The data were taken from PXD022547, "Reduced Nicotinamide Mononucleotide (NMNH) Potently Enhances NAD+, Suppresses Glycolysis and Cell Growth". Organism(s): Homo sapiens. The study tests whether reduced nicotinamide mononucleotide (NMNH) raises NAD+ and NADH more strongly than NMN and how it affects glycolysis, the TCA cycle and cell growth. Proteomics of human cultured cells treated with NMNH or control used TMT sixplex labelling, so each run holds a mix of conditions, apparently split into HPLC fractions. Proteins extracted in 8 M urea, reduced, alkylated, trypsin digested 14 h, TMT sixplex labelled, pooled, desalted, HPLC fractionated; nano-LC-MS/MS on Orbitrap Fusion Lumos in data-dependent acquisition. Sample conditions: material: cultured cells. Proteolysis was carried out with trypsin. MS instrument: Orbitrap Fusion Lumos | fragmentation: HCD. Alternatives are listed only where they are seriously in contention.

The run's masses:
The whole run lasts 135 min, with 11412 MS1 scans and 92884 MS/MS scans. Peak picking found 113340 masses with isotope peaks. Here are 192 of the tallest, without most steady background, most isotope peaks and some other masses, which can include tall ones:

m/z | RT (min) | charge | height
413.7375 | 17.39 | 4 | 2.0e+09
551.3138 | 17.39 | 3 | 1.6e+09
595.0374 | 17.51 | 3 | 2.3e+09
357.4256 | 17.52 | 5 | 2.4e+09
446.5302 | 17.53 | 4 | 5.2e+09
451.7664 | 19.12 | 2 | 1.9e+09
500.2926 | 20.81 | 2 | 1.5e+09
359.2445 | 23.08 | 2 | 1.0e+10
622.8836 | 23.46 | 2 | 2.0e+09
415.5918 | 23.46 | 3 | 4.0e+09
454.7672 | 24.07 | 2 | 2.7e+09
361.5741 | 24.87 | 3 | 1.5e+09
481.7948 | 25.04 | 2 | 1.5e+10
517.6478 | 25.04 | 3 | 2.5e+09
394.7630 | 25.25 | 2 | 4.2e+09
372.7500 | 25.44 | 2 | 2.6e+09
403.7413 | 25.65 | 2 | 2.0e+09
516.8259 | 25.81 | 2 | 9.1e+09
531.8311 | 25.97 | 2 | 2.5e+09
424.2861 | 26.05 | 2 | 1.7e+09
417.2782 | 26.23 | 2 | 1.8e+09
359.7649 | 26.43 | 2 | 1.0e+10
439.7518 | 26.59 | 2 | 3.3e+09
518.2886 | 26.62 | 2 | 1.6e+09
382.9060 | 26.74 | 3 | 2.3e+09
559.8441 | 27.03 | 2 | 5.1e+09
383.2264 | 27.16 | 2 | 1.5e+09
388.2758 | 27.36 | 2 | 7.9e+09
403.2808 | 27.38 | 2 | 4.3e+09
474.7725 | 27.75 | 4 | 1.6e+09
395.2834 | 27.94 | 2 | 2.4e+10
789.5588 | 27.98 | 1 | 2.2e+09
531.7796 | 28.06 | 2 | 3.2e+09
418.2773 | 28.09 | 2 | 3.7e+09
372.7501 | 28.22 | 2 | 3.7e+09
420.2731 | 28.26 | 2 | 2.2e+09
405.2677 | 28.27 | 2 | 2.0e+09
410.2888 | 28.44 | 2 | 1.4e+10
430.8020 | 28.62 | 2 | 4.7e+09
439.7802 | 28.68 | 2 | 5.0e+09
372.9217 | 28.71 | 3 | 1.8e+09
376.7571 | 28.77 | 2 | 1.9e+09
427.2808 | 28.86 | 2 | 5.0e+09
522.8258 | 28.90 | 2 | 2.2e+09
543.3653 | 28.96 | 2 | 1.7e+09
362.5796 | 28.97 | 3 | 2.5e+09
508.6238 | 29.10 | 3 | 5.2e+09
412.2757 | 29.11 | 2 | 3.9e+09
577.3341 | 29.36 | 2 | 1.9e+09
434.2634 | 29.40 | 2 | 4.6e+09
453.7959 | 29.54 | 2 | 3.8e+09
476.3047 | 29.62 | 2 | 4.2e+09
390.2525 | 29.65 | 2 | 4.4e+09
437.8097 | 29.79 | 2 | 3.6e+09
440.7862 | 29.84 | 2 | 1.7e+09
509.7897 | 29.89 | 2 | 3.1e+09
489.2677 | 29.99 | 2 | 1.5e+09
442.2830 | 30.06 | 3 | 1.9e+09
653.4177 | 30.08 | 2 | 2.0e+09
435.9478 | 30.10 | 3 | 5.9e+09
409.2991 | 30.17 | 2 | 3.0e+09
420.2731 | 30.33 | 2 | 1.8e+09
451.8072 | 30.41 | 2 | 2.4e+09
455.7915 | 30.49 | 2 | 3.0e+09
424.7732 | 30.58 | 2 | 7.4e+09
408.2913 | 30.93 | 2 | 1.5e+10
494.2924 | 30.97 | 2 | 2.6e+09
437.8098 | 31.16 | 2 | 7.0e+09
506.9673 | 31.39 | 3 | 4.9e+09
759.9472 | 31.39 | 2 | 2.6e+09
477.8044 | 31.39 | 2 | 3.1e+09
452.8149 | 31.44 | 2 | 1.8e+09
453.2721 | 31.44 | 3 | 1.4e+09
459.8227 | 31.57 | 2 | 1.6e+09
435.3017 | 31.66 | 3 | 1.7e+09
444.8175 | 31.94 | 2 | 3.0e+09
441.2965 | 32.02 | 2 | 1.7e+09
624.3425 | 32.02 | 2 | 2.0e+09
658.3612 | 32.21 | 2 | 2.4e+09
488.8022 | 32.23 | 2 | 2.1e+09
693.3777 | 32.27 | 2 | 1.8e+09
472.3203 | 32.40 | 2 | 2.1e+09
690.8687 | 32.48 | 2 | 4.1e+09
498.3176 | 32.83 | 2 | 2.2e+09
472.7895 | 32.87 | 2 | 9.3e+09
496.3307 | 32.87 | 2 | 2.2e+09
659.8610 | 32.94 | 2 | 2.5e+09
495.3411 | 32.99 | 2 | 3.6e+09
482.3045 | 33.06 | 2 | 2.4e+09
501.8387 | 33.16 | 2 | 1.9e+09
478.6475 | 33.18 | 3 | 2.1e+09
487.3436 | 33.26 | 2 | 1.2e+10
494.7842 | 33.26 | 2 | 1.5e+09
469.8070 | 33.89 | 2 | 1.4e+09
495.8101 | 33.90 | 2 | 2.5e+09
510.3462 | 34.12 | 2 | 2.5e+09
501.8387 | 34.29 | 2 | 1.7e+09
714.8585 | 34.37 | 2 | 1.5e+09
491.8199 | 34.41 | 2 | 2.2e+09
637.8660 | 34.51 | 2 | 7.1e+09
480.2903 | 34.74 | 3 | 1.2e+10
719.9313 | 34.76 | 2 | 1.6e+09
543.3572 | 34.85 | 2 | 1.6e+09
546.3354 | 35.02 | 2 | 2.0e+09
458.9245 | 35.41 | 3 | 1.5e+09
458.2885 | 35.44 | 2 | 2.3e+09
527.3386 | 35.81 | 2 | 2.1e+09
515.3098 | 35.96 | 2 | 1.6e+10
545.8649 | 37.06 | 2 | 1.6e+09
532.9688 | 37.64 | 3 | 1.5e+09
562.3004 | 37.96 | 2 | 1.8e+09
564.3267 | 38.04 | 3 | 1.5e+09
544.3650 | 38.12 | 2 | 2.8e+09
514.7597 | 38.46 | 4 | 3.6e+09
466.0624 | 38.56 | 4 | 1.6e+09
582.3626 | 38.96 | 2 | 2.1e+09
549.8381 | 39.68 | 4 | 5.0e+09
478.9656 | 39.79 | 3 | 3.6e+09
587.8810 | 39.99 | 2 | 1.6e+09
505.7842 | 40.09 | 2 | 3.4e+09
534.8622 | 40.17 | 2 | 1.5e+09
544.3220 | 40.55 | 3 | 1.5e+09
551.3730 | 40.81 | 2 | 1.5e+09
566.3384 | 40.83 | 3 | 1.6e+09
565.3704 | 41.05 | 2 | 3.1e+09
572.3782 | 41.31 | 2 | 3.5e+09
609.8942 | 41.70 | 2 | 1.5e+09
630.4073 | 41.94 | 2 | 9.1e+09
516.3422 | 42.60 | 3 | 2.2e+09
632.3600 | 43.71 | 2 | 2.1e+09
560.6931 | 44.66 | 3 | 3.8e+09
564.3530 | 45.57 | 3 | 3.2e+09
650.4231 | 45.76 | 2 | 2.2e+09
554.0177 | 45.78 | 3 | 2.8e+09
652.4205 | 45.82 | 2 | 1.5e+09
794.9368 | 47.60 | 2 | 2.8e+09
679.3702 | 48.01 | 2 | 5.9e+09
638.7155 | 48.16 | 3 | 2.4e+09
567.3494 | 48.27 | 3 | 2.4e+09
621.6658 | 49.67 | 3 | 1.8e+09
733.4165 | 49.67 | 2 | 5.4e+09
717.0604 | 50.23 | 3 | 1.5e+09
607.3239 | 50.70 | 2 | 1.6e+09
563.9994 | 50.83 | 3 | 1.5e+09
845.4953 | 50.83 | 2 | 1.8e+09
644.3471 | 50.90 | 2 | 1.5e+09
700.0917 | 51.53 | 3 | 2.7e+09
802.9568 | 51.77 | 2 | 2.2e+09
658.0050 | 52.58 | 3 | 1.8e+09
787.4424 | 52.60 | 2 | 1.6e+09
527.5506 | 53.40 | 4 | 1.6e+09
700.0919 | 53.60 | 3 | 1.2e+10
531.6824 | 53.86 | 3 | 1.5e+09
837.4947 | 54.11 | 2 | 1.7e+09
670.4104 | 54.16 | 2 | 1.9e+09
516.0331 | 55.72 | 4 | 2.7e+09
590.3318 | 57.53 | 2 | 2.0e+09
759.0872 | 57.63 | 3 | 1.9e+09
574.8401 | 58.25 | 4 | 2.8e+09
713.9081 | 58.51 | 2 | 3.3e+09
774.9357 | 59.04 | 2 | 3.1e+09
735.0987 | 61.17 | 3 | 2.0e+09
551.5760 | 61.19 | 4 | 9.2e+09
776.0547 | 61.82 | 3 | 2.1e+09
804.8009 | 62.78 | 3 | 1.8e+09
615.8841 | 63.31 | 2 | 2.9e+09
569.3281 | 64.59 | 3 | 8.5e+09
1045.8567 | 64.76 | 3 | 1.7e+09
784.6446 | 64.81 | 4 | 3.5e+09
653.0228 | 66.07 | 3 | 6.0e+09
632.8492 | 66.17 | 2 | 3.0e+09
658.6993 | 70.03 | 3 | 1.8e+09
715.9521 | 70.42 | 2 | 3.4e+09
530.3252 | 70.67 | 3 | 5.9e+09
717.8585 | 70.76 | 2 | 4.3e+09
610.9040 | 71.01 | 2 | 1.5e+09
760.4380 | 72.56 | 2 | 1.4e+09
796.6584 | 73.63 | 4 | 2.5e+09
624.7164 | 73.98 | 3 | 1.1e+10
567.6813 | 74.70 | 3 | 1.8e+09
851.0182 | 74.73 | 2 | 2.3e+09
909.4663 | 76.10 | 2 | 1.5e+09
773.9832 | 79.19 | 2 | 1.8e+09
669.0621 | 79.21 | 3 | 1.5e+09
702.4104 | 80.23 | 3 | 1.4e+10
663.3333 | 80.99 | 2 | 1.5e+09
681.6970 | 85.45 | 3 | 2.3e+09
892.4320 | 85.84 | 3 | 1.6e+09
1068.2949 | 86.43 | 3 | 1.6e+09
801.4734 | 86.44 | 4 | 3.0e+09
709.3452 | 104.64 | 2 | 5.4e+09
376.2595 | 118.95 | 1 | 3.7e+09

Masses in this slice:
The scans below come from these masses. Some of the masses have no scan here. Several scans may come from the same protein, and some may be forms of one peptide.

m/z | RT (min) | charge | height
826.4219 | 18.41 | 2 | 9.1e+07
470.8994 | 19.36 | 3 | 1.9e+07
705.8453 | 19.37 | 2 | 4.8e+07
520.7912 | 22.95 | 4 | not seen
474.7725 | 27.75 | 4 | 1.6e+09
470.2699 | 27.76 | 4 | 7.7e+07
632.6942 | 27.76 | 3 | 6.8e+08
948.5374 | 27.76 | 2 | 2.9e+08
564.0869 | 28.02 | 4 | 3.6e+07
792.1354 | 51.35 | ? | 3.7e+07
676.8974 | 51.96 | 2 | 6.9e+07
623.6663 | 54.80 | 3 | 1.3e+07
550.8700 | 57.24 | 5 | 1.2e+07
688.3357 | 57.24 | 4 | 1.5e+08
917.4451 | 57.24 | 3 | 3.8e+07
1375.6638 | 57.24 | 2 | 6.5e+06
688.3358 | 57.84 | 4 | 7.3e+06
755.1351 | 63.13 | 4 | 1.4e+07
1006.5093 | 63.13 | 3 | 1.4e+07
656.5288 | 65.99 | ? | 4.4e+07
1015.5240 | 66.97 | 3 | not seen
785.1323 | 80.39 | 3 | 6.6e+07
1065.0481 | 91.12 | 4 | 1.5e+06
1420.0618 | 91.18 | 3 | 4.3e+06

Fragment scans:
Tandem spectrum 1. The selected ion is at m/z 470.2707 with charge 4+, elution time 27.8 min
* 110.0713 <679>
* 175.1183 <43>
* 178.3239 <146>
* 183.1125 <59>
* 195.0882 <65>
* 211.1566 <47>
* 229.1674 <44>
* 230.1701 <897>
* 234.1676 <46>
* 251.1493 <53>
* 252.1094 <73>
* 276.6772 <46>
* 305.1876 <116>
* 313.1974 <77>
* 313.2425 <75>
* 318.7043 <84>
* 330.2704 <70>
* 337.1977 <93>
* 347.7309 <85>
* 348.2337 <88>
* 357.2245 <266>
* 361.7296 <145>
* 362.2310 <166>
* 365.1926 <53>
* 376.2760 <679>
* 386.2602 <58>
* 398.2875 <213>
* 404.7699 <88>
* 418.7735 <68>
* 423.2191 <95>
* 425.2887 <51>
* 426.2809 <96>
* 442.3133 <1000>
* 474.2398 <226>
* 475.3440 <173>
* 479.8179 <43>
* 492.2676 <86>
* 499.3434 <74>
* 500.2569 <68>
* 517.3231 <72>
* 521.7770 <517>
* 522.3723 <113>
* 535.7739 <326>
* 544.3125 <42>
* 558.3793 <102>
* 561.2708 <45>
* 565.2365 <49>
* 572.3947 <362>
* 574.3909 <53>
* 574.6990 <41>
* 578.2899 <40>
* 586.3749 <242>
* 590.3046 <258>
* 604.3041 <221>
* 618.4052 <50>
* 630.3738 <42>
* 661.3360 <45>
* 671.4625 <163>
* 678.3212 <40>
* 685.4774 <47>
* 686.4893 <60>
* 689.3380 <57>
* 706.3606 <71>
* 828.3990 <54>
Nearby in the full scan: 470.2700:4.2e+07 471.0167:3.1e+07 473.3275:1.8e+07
Marked peaks: y1 +K(tmt) = 376.2760 | y2 +V = 475.3440 | y3 +T(-h2o) = 558.3793 | y4 +L = 671.4625 | y5++ +H = 404.7699 | y8++ +PGA = 517.3231 | b2 +(tmt)-ED = 474.2398 | b3 +S = 561.2708 | b5++ +QR = 423.2191 | b7++ +PG = 500.2569 | b8++ +A = 535.7739 | b9++ +H = 604.3041 | b5-NH3 = 828.3990 | imm H = 110.0713 | intact tag = 230.1701
Interpretation: (tmt)-EDSQRPGAHLT(-h2o)VK(tmt)
Conf.: good
From: Heterogeneous nuclear ribonucleoprotein A1 (HNRNPA1, P09651) (or a close relative)

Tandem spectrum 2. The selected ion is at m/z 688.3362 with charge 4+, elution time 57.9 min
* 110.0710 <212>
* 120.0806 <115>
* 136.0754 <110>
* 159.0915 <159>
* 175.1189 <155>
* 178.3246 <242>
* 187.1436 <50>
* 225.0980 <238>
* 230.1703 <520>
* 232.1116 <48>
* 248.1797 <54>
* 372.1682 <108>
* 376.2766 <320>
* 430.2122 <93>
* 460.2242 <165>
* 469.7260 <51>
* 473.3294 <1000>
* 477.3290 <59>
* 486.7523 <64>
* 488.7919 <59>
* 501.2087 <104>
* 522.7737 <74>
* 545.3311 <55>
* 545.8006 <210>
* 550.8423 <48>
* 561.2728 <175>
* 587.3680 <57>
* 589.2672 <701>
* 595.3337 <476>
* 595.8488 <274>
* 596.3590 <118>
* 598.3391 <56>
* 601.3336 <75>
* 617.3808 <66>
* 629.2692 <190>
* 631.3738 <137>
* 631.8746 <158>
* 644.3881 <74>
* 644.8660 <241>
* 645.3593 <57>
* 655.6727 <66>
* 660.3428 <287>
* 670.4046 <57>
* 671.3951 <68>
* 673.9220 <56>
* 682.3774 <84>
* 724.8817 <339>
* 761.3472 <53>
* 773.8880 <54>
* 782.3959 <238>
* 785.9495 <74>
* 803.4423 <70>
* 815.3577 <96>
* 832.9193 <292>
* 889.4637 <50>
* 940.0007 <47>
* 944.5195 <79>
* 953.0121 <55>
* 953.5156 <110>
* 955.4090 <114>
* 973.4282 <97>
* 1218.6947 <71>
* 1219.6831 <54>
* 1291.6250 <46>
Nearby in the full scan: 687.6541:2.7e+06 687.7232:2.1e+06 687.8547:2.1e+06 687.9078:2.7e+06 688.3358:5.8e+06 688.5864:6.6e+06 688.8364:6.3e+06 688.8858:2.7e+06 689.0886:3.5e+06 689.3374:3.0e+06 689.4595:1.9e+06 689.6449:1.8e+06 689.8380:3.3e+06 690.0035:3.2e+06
Marked peaks: y1 +K(tmt) = 376.2766 | y2 +T = 477.3290 | y5 +DPN = 803.4423 | y7++ +MR = 545.8006 | y8++ +V = 595.3337 | y9++ +V = 644.8660 | y10++ +C(cam) = 724.8817 | y11++ +D = 782.3959 | y12++ +T = 832.9193 | y13++ +L = 889.4637 | b2 +SH = 225.0980 | b3 +F = 372.1682 | b4 +E = 501.2087 | b5 +Q = 629.2692 | b6 +W = 815.3577 | b8 +GT = 973.4282 | y4-H2O = 670.4046 | y4-NH3 = 671.3951 | y11-NH3++ = 773.8880 | b8-H2O = 955.4090 | imm H = 110.0710 | imm F = 120.0806 | imm W = 159.0915 | intact tag = 230.1703
Interpretation: SHFEQWGTLTDC(cam)VVMRDPNTK(tmt)
Conf.: firm
From: Heterogeneous nuclear ribonucleoprotein A1 (HNRNPA1, P09651) (or a close relative)

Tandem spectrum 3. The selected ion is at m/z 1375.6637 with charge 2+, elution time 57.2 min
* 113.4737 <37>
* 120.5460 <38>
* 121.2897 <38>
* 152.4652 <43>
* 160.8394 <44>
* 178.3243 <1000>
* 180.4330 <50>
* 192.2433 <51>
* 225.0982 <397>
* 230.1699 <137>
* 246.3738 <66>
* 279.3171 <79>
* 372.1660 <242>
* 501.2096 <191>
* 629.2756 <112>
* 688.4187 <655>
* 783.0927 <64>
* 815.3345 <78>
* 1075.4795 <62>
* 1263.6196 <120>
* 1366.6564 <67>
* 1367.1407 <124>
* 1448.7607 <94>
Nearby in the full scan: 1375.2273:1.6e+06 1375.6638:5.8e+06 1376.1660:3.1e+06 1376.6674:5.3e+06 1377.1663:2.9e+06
The same neutral mass as scan 2, at another charge. Shared peaks include that scan's b2, b3 and b4.
Marked peaks: y4 = 688.4187 | y10 = 1448.7607 | y19++ = 1263.6196 | b2 +SH = 225.0982 | b3 +F = 372.1660 | b4 +E = 501.2096 | prec-H2O++ = 1366.6564 | prec-NH3++ = 1367.1407 | intact tag = 230.1699
Interpretation: SHFEQWGTLTDC(cam)VVMRDPNTK(tmt)
Conf.: good
From: Heterogeneous nuclear ribonucleoprotein A1 (HNRNPA1, P09651) (or a close relative)

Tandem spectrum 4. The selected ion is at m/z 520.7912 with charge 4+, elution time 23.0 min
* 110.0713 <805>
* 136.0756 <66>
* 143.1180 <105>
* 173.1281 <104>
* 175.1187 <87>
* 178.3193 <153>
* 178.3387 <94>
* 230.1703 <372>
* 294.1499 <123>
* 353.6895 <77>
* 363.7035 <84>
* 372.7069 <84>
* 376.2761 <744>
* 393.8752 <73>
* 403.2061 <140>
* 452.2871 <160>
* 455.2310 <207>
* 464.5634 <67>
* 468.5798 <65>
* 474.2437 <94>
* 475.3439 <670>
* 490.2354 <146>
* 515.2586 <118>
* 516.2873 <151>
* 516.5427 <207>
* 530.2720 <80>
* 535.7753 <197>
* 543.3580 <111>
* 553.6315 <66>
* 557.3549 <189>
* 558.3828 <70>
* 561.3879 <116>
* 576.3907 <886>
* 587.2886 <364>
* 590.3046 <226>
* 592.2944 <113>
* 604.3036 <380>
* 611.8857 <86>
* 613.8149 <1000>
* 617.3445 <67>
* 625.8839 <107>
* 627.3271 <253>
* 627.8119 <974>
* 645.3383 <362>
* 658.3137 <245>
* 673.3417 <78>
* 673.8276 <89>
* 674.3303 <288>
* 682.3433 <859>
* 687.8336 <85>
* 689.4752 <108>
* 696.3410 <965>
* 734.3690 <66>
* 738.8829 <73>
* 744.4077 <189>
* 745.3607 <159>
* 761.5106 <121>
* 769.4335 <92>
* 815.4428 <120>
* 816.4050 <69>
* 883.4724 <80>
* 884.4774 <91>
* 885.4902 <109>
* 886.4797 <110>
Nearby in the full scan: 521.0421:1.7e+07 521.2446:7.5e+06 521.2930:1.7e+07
Marked peaks: y1 +K(tmt) = 376.2761 | y2 +V = 475.3439 | y3 +T = 576.3907 | y4 +L = 689.4752 | y12++ = 769.4335 | b6 = 658.3137 | b9++ +SQR = 515.2586 | b11++ +PG = 592.2944 | b12++ +A = 627.8119 | b13++ +H = 696.3410 | b13+++ = 464.5634 | y3-H2O = 558.3828 | b13-NH3++ = 687.8336 | a2 = 143.1180 | prec-H2O++++ = 516.2873 | imm H = 110.0713 | intact tag = 230.1703 | prec-H2O++++ isotope = 516.5427
Interpretation: AVSREDSQRPGAHLTVK(tmt)
Conf.: firm
From: Heterogeneous nuclear ribonucleoprotein A1 (HNRNPA1, P09651) (or a close relative)

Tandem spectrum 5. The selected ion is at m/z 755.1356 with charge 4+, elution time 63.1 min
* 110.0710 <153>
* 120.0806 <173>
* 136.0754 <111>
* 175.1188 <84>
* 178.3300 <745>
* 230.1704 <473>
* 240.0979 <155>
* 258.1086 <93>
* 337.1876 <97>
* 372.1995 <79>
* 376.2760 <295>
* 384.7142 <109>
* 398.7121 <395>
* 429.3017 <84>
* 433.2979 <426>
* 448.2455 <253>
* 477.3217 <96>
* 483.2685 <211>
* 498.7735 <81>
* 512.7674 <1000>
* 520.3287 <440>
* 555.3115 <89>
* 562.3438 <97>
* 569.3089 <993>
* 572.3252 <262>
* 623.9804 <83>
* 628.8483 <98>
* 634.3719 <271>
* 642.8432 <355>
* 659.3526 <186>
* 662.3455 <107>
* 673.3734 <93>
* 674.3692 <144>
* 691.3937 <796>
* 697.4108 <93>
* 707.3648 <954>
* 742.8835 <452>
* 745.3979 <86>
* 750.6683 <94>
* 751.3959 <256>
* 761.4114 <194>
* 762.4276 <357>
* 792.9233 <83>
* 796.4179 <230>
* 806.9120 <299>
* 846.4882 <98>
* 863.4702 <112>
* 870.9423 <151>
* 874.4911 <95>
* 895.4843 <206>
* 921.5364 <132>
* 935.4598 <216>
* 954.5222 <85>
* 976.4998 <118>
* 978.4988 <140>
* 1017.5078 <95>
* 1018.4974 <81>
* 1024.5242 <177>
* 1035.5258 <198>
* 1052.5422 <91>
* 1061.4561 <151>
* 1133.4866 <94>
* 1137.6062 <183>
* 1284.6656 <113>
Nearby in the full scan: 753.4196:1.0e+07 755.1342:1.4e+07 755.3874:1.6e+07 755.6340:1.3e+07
Marked peaks: y1 +K(tmt) = 376.2760 | y2 +G = 433.2979 | y3 +S = 520.3287 | y4 +N = 634.3719 | y5 +G = 691.3937 | y6 +A = 762.4276 | y7 +T = 863.4702 | y8 +D = 978.4988 | y9 +G = 1035.5258 | b3 +(tmt)-QVD = 572.3252 | b4 +S = 659.3526 | b5 +H = 796.4179 | b5++ = 398.7121 | b6 +V = 895.4843 | b6++ = 448.2455 | b7 +E = 1024.5242 | b7++ = 512.7674 | b8 +L = 1137.6062 | b8++ = 569.3089 | b9++ +F = 642.8432 | b10++ +E = 707.3648 | b11++ +A = 742.8835 | b12++ +Q = 806.9120 | b13++ +Q = 870.9423 | b14++ +E = 935.4598 | y5-NH3 = 674.3692 | y6-NH3 = 745.3979 | y9-H2O = 1017.5078 | y9-NH3 = 1018.4974 | a2 = 429.3017 | QE-H2O internal = 240.0979 | QE internal = 258.1086 | imm H = 110.0710 | imm F = 120.0806 | intact tag = 230.1704
Interpretation: (tmt)-QVDSHVELFEAQQELGDTAGNSGK(tmt)
Conf.: firm
From: Inhibitor of growth protein 1 (ING1, Q9UK53)

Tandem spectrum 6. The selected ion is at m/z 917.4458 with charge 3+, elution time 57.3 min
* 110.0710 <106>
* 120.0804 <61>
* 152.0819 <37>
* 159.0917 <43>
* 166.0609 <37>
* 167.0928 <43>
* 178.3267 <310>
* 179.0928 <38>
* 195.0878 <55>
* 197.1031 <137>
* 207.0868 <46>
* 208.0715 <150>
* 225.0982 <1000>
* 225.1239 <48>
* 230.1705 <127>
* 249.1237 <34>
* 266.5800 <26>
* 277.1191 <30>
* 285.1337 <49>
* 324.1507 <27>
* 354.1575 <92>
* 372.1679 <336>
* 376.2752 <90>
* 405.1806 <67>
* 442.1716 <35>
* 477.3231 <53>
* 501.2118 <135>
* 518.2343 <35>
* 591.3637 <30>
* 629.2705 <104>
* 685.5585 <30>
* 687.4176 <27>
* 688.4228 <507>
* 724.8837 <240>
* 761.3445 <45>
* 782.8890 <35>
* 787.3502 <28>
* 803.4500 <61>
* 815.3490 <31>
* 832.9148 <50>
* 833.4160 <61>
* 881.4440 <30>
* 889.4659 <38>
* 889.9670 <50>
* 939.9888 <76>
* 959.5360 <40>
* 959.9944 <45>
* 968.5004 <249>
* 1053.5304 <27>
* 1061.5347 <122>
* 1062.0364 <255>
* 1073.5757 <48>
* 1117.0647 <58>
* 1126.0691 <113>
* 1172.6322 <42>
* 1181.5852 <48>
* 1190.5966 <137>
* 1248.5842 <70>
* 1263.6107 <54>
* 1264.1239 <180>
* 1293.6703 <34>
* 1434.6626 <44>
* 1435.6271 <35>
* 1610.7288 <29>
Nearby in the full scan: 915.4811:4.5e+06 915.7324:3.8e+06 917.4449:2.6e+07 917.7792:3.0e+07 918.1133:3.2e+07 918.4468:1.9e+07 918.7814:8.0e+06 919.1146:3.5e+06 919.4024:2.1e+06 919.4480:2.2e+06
The same neutral mass as scan 2, in a different charge state. Shared peaks include scan 2's b5, b6, y1, y2, y5, y10++, y12++ and y13++.
Marked peaks: y1 +K(tmt) = 376.2752 | y2 +T = 477.3231 | y3 +N = 591.3637 | y4 +P = 688.4228 | y5 +D = 803.4500 | y6 +R = 959.5360 | y10++ = 724.8837 | y12++ +TD = 832.9148 | y13++ +L = 889.4659 | y14++ +T = 939.9888 | y15++ +G = 968.5004 | y16++ +W = 1061.5347 | y19++ +FEQ = 1263.6107 | b2 +SH = 225.0982 | b3 +F = 372.1679 | b4 +E = 501.2118 | b5 +Q = 629.2705 | b6 +W = 815.3490 | y7-NH3 = 1073.5757 | y8-NH3 = 1172.6322 | y15-NH3++ = 959.9944 | y17-NH3++ = 1117.0647 | y18-NH3++ = 1181.5852 | b2-H2O = 207.0868 | b3-H2O = 354.1575 | a2 = 197.1031 | a6 = 787.3502 | FE-CO internal = 249.1237 | FE internal = 277.1191 | HF internal = 285.1337 | FEQ internal = 405.1806 | imm H = 110.0710 | imm F = 120.0804 | imm W = 159.0917 | intact tag = 230.1705 | y12++ isotope = 833.4160 | y13++ isotope = 889.9670 | y16++ isotope = 1062.0364
Interpretation: SHFEQWGTLTDC(cam)VVMRDPNTK(tmt)
Conf.: firm
From: Heterogeneous nuclear ribonucleoprotein A1 (HNRNPA1, P09651) (or a close relative)

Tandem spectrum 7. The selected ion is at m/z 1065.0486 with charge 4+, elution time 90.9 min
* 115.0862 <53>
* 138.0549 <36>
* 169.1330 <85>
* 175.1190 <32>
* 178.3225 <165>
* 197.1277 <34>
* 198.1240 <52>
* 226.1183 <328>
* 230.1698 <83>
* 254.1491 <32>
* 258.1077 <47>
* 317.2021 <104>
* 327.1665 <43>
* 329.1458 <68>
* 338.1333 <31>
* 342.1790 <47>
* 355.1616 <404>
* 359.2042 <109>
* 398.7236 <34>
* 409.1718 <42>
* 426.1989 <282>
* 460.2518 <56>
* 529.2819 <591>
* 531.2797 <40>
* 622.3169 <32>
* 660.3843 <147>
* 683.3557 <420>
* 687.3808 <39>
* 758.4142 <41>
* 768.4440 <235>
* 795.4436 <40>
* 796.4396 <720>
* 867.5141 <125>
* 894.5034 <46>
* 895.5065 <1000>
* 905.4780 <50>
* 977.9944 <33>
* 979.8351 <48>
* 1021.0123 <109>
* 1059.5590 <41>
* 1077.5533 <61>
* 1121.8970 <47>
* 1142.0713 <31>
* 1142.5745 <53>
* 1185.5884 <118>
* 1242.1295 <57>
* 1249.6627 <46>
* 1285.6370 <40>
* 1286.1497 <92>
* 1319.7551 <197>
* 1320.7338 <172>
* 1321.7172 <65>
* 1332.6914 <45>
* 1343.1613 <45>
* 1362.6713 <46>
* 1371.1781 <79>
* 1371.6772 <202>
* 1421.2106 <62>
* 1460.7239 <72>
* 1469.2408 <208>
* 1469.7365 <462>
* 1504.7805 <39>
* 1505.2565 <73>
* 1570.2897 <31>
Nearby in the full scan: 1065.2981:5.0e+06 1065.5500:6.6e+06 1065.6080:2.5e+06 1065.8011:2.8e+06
Marked peaks: y1 +R = 175.1190 | y3 +PS = 359.2042 | y4 +T = 460.2518 | y6 +NL = 687.3808 | y7 +A = 758.4142 | y8 +F = 905.4780 | y10 +GK(tmt) = 1319.7551 | y10++ = 660.3843 | y16++ = 1021.0123 | y17++ +L = 1077.5533 | y18++ +E = 1142.0713 | y19++ +S = 1185.5884 | y20++ +L = 1242.1295 | y21++ +S = 1285.6370 | y23++ +GN = 1371.1781 | y25++ +PV = 1469.2408 | y25+++ = 979.8351 | b1 +(tmt)-S = 317.2021 | b3 +PD = 529.2819 | b5 +PG = 683.3557 | b6 +I = 796.4396 | b7 +V = 895.5065 | b10 +PQE = 1249.6627 | y3-NH3 = 342.1790 | y23-NH3++ = 1362.6713 | y25-NH3++ = 1460.7239 | a6 = 768.4440 | a7 = 867.5141 | VP-CO internal = 169.1330 | VP internal = 197.1277 | PQ-CO internal = 198.1240 | PQ internal = 226.1183 | PVG internal = 254.1491 | QE internal = 258.1077 | QEA internal = 329.1458 | PQE internal = 355.1616 | PQEA internal = 426.1989 | PQEAPV internal = 622.3169 | intact tag = 230.1698 | y18++ isotope = 1142.5745 | y21++ isotope = 1286.1497 | y23++ isotope = 1371.6772 | y25++ isotope = 1469.7365
Interpretation: (tmt)-SPDPGIVPQEAPVGNSLSELSEENFDGK(tmt)FANLTPSR
Conf.: firm
From: Protein transport protein Sec16A (SEC16A, O15027)

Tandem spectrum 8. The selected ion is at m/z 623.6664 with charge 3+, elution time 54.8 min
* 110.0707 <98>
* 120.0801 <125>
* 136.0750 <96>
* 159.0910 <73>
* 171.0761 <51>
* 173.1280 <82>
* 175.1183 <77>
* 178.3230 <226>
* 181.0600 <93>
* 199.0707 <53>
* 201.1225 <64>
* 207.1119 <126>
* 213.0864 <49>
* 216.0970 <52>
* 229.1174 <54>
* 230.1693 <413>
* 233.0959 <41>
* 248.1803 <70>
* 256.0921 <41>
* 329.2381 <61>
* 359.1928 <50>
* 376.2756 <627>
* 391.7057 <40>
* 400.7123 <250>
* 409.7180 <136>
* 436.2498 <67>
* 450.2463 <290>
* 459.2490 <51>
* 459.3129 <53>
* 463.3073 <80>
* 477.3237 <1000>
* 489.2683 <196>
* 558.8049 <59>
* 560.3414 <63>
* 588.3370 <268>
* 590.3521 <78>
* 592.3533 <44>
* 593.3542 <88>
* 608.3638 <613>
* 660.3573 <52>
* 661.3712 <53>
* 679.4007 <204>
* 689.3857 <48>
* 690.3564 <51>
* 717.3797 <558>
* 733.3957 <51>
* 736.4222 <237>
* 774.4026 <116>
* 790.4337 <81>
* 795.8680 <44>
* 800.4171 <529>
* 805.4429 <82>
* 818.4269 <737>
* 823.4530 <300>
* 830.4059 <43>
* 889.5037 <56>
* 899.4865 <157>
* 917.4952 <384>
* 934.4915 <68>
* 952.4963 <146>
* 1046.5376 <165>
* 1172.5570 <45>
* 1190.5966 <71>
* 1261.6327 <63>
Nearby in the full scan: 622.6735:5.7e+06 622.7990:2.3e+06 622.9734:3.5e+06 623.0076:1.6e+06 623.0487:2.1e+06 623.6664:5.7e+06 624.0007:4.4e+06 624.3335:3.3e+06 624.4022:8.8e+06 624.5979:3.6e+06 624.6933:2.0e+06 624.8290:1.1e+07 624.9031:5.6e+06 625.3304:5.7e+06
Marked peaks: y1 +K(tmt) = 376.2756 | y2 +T = 477.3237 | y3 +M = 608.3638 | y4 +A = 679.4007 | y5 +G = 736.4222 | y6 +S = 823.4530 | y7 +E = 952.4963 | b1 +(tmt)-V = 329.2381 | b2 +C(cam) = 489.2683 | b3 +V = 588.3370 | b4 +E = 717.3797 | b5 +T = 818.4269 | b6 +V = 917.4952 | b7 +E = 1046.5376 | b9 +SG = 1190.5966 | b10 +A = 1261.6327 | y2-H2O = 459.3129 | y3-H2O = 590.3521 | y6-H2O = 805.4429 | y7-H2O = 934.4915 | b5-H2O = 800.4171 | b6-H2O = 899.4865 | a3 = 560.3414 | a4 = 689.3857 | a5 = 790.4337 | a6 = 889.5037 | TV-CO internal = 173.1280 | TV internal = 201.1225 | SGA internal = 216.0970 | VE internal = 229.1174 | MT internal = 233.0959 | intact tag = 230.1693
Interpretation: (tmt)-VC(cam)VETVESGAMTK(tmt)
Conf.: firm
From: Isocitrate dehydrogenase [NADP], mitochondrial (IDH2, P48735)

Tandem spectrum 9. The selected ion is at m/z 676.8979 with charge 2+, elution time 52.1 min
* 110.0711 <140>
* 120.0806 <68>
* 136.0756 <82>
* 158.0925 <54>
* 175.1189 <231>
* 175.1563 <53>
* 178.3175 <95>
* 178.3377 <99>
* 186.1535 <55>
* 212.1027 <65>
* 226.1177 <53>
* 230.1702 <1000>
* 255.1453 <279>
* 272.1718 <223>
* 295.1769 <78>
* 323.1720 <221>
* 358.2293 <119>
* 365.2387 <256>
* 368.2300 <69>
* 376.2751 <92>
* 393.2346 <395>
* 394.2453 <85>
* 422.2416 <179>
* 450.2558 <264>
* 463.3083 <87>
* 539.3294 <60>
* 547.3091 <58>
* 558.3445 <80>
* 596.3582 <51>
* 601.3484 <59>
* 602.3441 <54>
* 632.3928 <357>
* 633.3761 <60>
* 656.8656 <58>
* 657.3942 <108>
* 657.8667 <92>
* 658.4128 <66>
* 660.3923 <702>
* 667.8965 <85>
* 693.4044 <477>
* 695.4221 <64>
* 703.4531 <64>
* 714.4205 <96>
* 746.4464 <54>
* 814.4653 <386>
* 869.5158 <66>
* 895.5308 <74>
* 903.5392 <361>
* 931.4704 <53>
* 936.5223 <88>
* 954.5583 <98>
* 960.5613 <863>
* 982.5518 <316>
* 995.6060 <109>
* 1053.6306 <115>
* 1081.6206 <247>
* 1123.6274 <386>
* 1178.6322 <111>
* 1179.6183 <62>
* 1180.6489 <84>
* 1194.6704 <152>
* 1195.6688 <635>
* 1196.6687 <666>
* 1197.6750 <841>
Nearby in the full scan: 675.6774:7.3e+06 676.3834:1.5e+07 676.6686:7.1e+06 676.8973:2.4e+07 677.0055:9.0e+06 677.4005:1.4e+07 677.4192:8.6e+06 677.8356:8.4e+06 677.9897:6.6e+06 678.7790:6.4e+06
Marked peaks: y1 +R = 175.1189 | y2 +P = 272.1718 | y5 +PAV = 539.3294 | y6 +G = 596.3582 | y7 +P = 693.4044 | y9 +PL = 903.5392 | y10 +G = 960.5613 | b1 +(tmt)-Y = 393.2346 | b2 +G = 450.2558 | b3 +P = 547.3091 | b4 +L = 660.3923 | b6 +PG = 814.4653 | b8 +PA = 982.5518 | b9 +V = 1081.6206 | y1-NH3 = 158.0925 | y2-NH3 = 255.1453 | a1 = 365.2387 | a4 = 632.3928 | a8 = 954.5583 | a9 = 1053.6306 | prec-H2O++ = 667.8965 | GPA internal = 226.1177 | PGPA internal = 323.1720 | PGPAV internal = 422.2416 | imm Y = 136.0756 | intact tag = 230.1702
Interpretation: (tmt)-YGPLPGPAVPR
Conf.: firm
From: Protein transport protein Sec16A (SEC16A, O15027)

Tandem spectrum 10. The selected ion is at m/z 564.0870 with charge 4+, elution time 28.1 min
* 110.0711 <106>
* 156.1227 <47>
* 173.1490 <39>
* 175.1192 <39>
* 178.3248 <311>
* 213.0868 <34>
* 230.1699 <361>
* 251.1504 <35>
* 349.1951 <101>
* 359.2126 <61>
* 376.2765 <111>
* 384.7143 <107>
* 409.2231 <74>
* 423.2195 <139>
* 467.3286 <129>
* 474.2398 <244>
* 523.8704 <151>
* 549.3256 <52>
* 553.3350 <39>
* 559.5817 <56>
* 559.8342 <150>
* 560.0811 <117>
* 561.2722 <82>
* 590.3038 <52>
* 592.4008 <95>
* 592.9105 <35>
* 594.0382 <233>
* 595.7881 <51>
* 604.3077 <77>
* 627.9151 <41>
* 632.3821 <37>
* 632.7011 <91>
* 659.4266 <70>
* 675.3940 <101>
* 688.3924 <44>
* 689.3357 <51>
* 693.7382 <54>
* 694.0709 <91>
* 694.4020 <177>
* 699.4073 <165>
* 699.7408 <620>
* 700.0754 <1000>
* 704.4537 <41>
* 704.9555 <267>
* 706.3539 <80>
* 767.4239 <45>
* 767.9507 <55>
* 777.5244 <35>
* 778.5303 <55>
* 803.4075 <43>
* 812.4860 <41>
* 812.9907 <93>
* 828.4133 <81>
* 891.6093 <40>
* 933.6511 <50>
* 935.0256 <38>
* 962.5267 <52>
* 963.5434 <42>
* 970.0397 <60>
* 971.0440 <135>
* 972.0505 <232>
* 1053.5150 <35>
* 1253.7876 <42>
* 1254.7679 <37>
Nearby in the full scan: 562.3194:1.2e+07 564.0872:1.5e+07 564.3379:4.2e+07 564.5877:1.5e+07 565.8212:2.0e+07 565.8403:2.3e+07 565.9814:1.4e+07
Relative to scan 1, this peptide measures about 375.27 Da heavier. Shared peaks include scan 1's b2, b3, b5++, b9++ and y1. Moved by the same mass, divided by the ion's charge: that scan's y3 to 933.6511 (y4 here), y5++ to 592.4008 (y6++ here), y8++ to 704.9555 (y9++ here).
Marked peaks: y1 +K(tmt) = 376.2765 | y4 +TVK(tmt) = 933.6511 | y4++ = 467.3286 | y5++ +L = 523.8704 | y6++ +H = 592.4008 | y7++ +A = 627.9151 | y9++ +PG = 704.9555 | y12+++ +SQR = 594.0382 | y13+++ +D = 632.3821 | b1 +(tmt)-E = 359.2126 | b2 +D = 474.2398 | b3 +S = 561.2722 | b4 +Q = 689.3357 | b5++ +R = 423.2195 | b9++ = 604.3077 | b5-NH3 = 828.4133 | b8-NH3 = 1053.5150 | b9-NH3++ = 595.7881 | prec-H2O++++ = 559.5817 | prec-NH3++++ = 559.8342 | imm H = 110.0711 | intact tag = 230.1699 | prec-NH3++++ isotope = 560.0811
Interpretation: (tmt)-EDSQRPGAHLTVK(tmt)K(tmt)
Conf.: firm
From: Heterogeneous nuclear ribonucleoprotein A1 (HNRNPA1, P09651) (or a close relative)

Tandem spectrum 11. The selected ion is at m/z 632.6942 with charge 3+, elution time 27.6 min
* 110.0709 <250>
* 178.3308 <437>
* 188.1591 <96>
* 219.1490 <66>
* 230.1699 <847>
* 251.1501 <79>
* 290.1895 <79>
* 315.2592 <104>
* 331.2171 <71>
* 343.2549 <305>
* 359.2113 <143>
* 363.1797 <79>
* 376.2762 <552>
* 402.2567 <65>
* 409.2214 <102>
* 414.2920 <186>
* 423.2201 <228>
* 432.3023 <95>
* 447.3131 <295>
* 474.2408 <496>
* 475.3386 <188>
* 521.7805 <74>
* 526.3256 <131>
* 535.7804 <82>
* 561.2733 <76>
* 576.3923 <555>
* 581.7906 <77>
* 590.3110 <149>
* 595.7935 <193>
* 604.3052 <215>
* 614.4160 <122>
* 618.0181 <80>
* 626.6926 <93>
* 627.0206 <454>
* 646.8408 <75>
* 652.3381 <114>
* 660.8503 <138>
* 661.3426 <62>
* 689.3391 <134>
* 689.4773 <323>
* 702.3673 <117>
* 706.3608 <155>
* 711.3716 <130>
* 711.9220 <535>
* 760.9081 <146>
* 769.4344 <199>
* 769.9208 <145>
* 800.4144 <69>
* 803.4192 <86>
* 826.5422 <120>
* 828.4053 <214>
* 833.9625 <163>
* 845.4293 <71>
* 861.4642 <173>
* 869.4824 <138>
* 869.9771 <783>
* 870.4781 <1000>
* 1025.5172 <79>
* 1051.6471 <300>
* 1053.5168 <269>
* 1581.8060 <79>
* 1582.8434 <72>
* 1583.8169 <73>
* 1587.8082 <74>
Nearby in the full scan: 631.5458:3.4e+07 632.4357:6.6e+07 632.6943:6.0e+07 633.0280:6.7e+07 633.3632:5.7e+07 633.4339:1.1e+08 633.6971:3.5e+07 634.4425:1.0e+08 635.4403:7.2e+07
Relative to scan 1, the neutral mass is about 18.01 Da heavier. Shared peaks include that scan's b2, b3, b5++, b8++, b9++, y1 and y2. Shifted by that mass, divided by the ion's charge: scan 1's y3 to 576.3923, y4 to 689.4773, y8++ to 526.3256.
Marked peaks: y1 +K(tmt) = 376.2762 | y2 +V = 475.3386 | y3 +T = 576.3923 | y4 +L = 689.4773 | y5 +H = 826.5422 | y8 +PGA = 1051.6471 | y8++ = 526.3256 | y11++ +SQR = 711.9220 | y12++ +D = 769.4344 | b1 +(tmt)-E = 359.2113 | b2 +D = 474.2408 | b3 +S = 561.2733 | b4 +Q = 689.3391 | b5 +R = 845.4293 | b5++ = 423.2201 | b8++ +PGA = 535.7804 | b9++ +H = 604.3052 | b10++ +L = 660.8503 | b11++ +T = 711.3716 | b12++ +V = 760.9081 | b5-NH3 = 828.4053 | b8-NH3 = 1053.5168 | b9-NH3++ = 595.7935 | b10-NH3++ = 652.3381 | b11-H2O++ = 702.3673 | a1 = 331.2171 | prec-H2O+++ = 626.6926 | prec-NH3+++ = 627.0206 | HL internal = 251.1501 | PGAH internal = 363.1797 | imm H = 110.0709 | intact tag = 230.1699
Interpretation: (tmt)-EDSQRPGAHLTVK(tmt)
Conf.: firm
From: Heterogeneous nuclear ribonucleoprotein A1 (HNRNPA1, P09651) (or a close relative)

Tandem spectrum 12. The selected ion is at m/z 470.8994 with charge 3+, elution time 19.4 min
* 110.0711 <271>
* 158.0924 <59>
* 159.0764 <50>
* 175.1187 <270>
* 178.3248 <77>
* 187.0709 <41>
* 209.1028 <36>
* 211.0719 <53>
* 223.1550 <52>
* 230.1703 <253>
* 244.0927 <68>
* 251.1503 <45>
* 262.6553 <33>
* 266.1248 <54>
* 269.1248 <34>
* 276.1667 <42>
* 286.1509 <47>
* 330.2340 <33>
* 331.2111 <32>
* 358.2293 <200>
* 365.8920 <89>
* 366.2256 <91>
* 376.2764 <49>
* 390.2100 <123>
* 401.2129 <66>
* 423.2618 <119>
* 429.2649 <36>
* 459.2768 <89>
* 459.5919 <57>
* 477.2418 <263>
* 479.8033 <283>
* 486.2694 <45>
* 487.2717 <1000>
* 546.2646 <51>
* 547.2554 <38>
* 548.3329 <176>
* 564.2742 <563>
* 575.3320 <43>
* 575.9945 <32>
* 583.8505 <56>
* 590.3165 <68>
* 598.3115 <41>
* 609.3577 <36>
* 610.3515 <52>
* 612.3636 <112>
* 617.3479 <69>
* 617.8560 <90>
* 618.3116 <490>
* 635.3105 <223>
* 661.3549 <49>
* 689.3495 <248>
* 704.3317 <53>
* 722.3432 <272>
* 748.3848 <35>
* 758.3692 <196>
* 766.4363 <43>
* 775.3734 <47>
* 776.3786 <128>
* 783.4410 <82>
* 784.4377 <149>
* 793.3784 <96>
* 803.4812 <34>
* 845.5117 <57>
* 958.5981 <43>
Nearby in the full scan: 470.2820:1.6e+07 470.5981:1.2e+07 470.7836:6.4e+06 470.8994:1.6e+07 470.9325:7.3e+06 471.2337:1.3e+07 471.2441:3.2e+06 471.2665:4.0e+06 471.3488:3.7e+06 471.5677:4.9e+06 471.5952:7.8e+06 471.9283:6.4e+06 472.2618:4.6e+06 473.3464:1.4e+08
Marked peaks: y1 +R = 175.1187 | y3 +SQ = 390.2100 | y4 +S = 477.2418 | y5 +S = 564.2742 | y6 +A = 635.3105 | y7 +S = 722.3432 | y8 +A = 793.3784 | b1 +(tmt)-Q = 358.2293 | b2 +E = 487.2717 | b3 +M = 618.3116 | b4 +A = 689.3495 | b5 +S = 776.3786 | y1-NH3 = 158.0924 | y2-NH3 = 286.1509 | y5-H2O = 546.2646 | y7-H2O = 704.3317 | y8-H2O = 775.3734 | b5-H2O = 758.3692 | a1 = 330.2340 | a2 = 459.2768 | a3 = 590.3165 | a4 = 661.3549 | a5 = 748.3848 | AS internal = 159.0764 | intact tag = 230.1703
Interpretation: (tmt)-QEMASASSSQR
Conf.: firm
From: Heterogeneous nuclear ribonucleoprotein A1 (HNRNPA1, P09651) (or a close relative)

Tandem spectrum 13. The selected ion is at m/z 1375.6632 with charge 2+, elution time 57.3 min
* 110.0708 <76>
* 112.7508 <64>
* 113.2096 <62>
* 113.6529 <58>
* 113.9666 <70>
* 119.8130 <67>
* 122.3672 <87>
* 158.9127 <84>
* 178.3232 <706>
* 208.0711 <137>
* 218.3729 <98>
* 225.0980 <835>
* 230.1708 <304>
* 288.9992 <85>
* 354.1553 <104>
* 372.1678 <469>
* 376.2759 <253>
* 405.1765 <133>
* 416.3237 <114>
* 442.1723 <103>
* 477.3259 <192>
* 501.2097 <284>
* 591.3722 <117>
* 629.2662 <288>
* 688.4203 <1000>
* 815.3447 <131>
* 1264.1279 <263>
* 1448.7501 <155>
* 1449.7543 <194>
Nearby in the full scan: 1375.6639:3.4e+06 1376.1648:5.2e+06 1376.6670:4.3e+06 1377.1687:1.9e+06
The same precursor as scan 3 and at about the same time. Shared peaks include that scan's b2, b3, b4, y4 and y10.
Marked peaks: y1 +K(tmt) = 376.2759 | y2 +T = 477.3259 | y3 +N = 591.3722 | y4 +P = 688.4203 | y10 = 1448.7501 | b2 +SH = 225.0980 | b3 +F = 372.1678 | b4 +E = 501.2097 | b5 +Q = 629.2662 | b6 +W = 815.3447 | b3-H2O = 354.1553 | FEQ internal = 405.1765 | imm H = 110.0708 | intact tag = 230.1708 | y10 isotope = 1449.7543
Interpretation: SHFEQWGTLTDC(cam)VVMRDPNTK(tmt)
Conf.: firm
From: Heterogeneous nuclear ribonucleoprotein A1 (HNRNPA1, P09651) (or a close relative)

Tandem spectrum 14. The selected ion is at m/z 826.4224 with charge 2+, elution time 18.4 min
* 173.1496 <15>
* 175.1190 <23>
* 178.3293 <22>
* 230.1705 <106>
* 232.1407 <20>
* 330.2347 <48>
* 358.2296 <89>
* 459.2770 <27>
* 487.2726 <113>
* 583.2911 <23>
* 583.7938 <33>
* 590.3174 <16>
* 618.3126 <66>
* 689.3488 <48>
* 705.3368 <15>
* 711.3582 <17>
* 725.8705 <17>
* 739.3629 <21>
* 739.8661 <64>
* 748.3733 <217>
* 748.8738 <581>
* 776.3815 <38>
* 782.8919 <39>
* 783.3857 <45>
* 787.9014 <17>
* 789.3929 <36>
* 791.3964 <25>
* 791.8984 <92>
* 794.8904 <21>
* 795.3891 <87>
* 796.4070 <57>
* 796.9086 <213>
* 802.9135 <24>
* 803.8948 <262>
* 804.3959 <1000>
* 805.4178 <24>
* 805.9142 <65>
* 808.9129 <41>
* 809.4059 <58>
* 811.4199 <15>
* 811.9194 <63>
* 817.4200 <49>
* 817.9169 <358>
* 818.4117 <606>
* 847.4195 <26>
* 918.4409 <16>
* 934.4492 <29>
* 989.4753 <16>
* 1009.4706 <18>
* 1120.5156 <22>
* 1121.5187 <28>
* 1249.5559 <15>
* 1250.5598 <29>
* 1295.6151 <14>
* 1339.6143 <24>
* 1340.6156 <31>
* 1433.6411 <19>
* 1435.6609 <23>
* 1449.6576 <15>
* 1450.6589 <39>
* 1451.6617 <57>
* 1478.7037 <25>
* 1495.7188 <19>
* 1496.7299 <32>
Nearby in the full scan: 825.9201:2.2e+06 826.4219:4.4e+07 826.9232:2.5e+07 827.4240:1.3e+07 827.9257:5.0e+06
Relative to scan 12, the neutral mass is about 241.15 Da heavier. Recurring here: scan 12's b1, b2, b3, b4, b5 and y1.
Marked peaks: y1 +R = 175.1190 | y2 +G = 232.1407 | y11++ = 583.2911 | b1 +(tmt)-Q = 358.2296 | b2 +E = 487.2726 | b3 +M = 618.3126 | b4 +A = 689.3488 | b5 +S = 776.3815 | b6 +A = 847.4195 | b7 +S = 934.4492 | b12++ = 739.3629 | a1 = 330.2347 | a2 = 459.2770 | a3 = 590.3174 | prec-H2O++ = 817.4200 | prec-NH3++ = 817.9169 | intact tag = 230.1705 | y11++ isotope = 583.7938 | prec-NH3++ isotope = 818.4117
Interpretation: (tmt)-QEMASASSSQR(me2)GR
Conf.: fair
From: Heterogeneous nuclear ribonucleoprotein A1 (HNRNPA1, P09651) (or a close relative), if the peptide is right

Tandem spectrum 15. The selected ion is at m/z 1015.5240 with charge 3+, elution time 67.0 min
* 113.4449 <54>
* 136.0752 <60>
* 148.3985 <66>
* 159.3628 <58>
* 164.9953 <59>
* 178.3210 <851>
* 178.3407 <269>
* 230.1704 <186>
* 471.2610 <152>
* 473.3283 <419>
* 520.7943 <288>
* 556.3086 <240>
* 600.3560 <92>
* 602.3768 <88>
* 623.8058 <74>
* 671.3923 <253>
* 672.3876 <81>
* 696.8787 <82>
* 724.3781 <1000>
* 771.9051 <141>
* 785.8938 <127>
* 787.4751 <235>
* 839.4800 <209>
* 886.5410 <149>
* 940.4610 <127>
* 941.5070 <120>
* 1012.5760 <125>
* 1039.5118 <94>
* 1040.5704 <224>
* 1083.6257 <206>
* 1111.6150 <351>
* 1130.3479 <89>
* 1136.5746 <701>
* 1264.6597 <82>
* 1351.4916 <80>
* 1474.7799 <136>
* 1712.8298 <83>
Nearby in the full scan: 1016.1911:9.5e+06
Marked peaks: y6 = 724.3781 | y8 +TD = 940.4610 | y9 +V = 1039.5118 | y10 +P = 1136.5746 | y13 +PLQ = 1474.7799 | b7 = 941.5070 | b7++ = 471.2610 | b8 +V = 1040.5704 | b8++ = 520.7943 | b9 +A = 1111.6150 | b9++ = 556.3086 | b13++ = 785.8938 | y11-H2O++ = 623.8058 | b12-H2O++ = 696.8787 | a9 = 1083.6257 | intact tag = 230.1704
Interpretation: (tmt)-RANNNAAVAPTTC(cam)PLQPVTDPFAFSR
Conf.: good
From: Protein transport protein Sec16A (SEC16A, O15027)

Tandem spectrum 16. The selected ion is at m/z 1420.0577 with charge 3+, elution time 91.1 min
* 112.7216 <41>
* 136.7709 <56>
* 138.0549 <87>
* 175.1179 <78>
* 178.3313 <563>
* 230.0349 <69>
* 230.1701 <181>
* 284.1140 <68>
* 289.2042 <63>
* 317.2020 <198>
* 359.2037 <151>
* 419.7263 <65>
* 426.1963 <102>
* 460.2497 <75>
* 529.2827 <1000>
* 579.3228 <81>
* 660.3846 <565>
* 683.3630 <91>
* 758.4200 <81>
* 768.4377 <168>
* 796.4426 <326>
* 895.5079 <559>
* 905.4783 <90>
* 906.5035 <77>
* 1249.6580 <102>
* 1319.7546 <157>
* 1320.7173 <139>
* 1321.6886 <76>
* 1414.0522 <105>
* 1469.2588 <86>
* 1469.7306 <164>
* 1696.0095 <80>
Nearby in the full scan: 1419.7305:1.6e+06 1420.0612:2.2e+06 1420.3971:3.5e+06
Marked peaks: y1 +R = 175.1179 | y3 +PS = 359.2037 | y4 +T = 460.2497 | y7 +ANL = 758.4200 | y8 +F = 905.4783 | y10 +GK(tmt) = 1319.7546 | y10++ = 660.3846 | y25++ = 1469.7306 | b1 +(tmt)-S = 317.2020 | b3 +PD = 529.2827 | b5 +PG = 683.3630 | b6 +I = 796.4426 | b7 +V = 895.5079 | b10 +PQE = 1249.6580 | b11 +A = 1320.7173 | a1 = 289.2042 | prec-H2O+++ = 1414.0522 | PQEA internal = 426.1963 | intact tag = 230.1701
Interpretation: (tmt)-SPDPGIVPQEAPVGN(deam)SLSELSEENFDGK(tmt)FANLTPSR
Conf.: tentative
Also possible: (tmt)-SPDPGIVPQEAPVGNSLSELSEEN(deam)FDGK(tmt)FANLTPSR, speculative; (tmt)-SPDPGIVPQEAPVGNSLSELSEENFDGK(tmt)FANLTPSR via the M+1 peak, speculative
Deamidation and a 13C precursor both add about 1 Da.
From: Protein transport protein Sec16A (SEC16A, O15027)

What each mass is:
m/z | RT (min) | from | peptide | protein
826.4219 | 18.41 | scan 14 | (tmt)-QEMASASSSQR(me2)GR (uncertain) | HNRNPA1 (or a close relative), if the peptide is right
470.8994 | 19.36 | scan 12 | (tmt)-QEMASASSSQR | HNRNPA1 (or a close relative)
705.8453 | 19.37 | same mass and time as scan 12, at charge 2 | (tmt)-QEMASASSSQR | HNRNPA1 (or a close relative)
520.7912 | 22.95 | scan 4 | AVSREDSQRPGAHLTVK(tmt) | HNRNPA1 (or a close relative)
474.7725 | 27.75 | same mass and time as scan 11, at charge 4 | (tmt)-EDSQRPGAHLTVK(tmt) | HNRNPA1 (or a close relative)
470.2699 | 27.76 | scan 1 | (tmt)-EDSQRPGAHLT(-h2o)VK(tmt) | HNRNPA1 (or a close relative)
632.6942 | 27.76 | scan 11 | (tmt)-EDSQRPGAHLTVK(tmt) | HNRNPA1 (or a close relative)
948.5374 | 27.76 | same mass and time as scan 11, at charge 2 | (tmt)-EDSQRPGAHLTVK(tmt) | HNRNPA1 (or a close relative)
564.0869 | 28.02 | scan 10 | (tmt)-EDSQRPGAHLTVK(tmt)K(tmt) | HNRNPA1 (or a close relative)
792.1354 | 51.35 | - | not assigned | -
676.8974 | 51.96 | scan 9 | (tmt)-YGPLPGPAVPR | SEC16A
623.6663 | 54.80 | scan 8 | (tmt)-VC(cam)VETVESGAMTK(tmt) | IDH2
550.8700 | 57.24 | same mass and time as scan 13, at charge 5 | SHFEQWGTLTDC(cam)VVMRDPNTK(tmt) | HNRNPA1 (or a close relative)
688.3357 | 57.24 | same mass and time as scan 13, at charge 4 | SHFEQWGTLTDC(cam)VVMRDPNTK(tmt) | HNRNPA1 (or a close relative)
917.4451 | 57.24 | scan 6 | SHFEQWGTLTDC(cam)VVMRDPNTK(tmt) | HNRNPA1 (or a close relative)
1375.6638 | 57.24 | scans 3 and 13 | SHFEQWGTLTDC(cam)VVMRDPNTK(tmt) | HNRNPA1 (or a close relative)
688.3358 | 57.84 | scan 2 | SHFEQWGTLTDC(cam)VVMRDPNTK(tmt) | HNRNPA1 (or a close relative)
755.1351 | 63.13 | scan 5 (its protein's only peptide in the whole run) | (tmt)-QVDSHVELFEAQQELGDTAGNSGK(tmt) | ING1 (rests on one peptide)
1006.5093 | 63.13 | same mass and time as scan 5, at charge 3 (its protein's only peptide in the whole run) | (tmt)-QVDSHVELFEAQQELGDTAGNSGK(tmt) | ING1 (rests on one peptide)
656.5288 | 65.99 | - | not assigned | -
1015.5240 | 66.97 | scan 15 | (tmt)-RANNNAAVAPTTC(cam)PLQPVTDPFAFSR | SEC16A
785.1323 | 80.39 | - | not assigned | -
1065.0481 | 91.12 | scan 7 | (tmt)-SPDPGIVPQEAPVGNSLSELSEENFDGK(tmt)FANLTPSR | SEC16A
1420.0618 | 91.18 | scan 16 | (tmt)-SPDPGIVPQEAPVGN(deam)SLSELSEENFDGK(tmt)FANLTPSR (uncertain) | SEC16A

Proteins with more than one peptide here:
- Scans 1, 2, 3, 4, 6, 10, 11, 12 and 13: 5 peptides of Heterogeneous nuclear ribonucleoprotein A1 (HNRNPA1, P09651). These scans cover residues 32-52, 89-106 and 184-194 of its 372 residues. Each could also come from a close relative. Scan 14 may belong here too.
- Scans 7, 9, 15 and 16: 3 peptides of Protein transport protein Sec16A (SEC16A, O15027). These scans cover residues 34-59, 489-499 and 2022-2057 of its 2357 residues.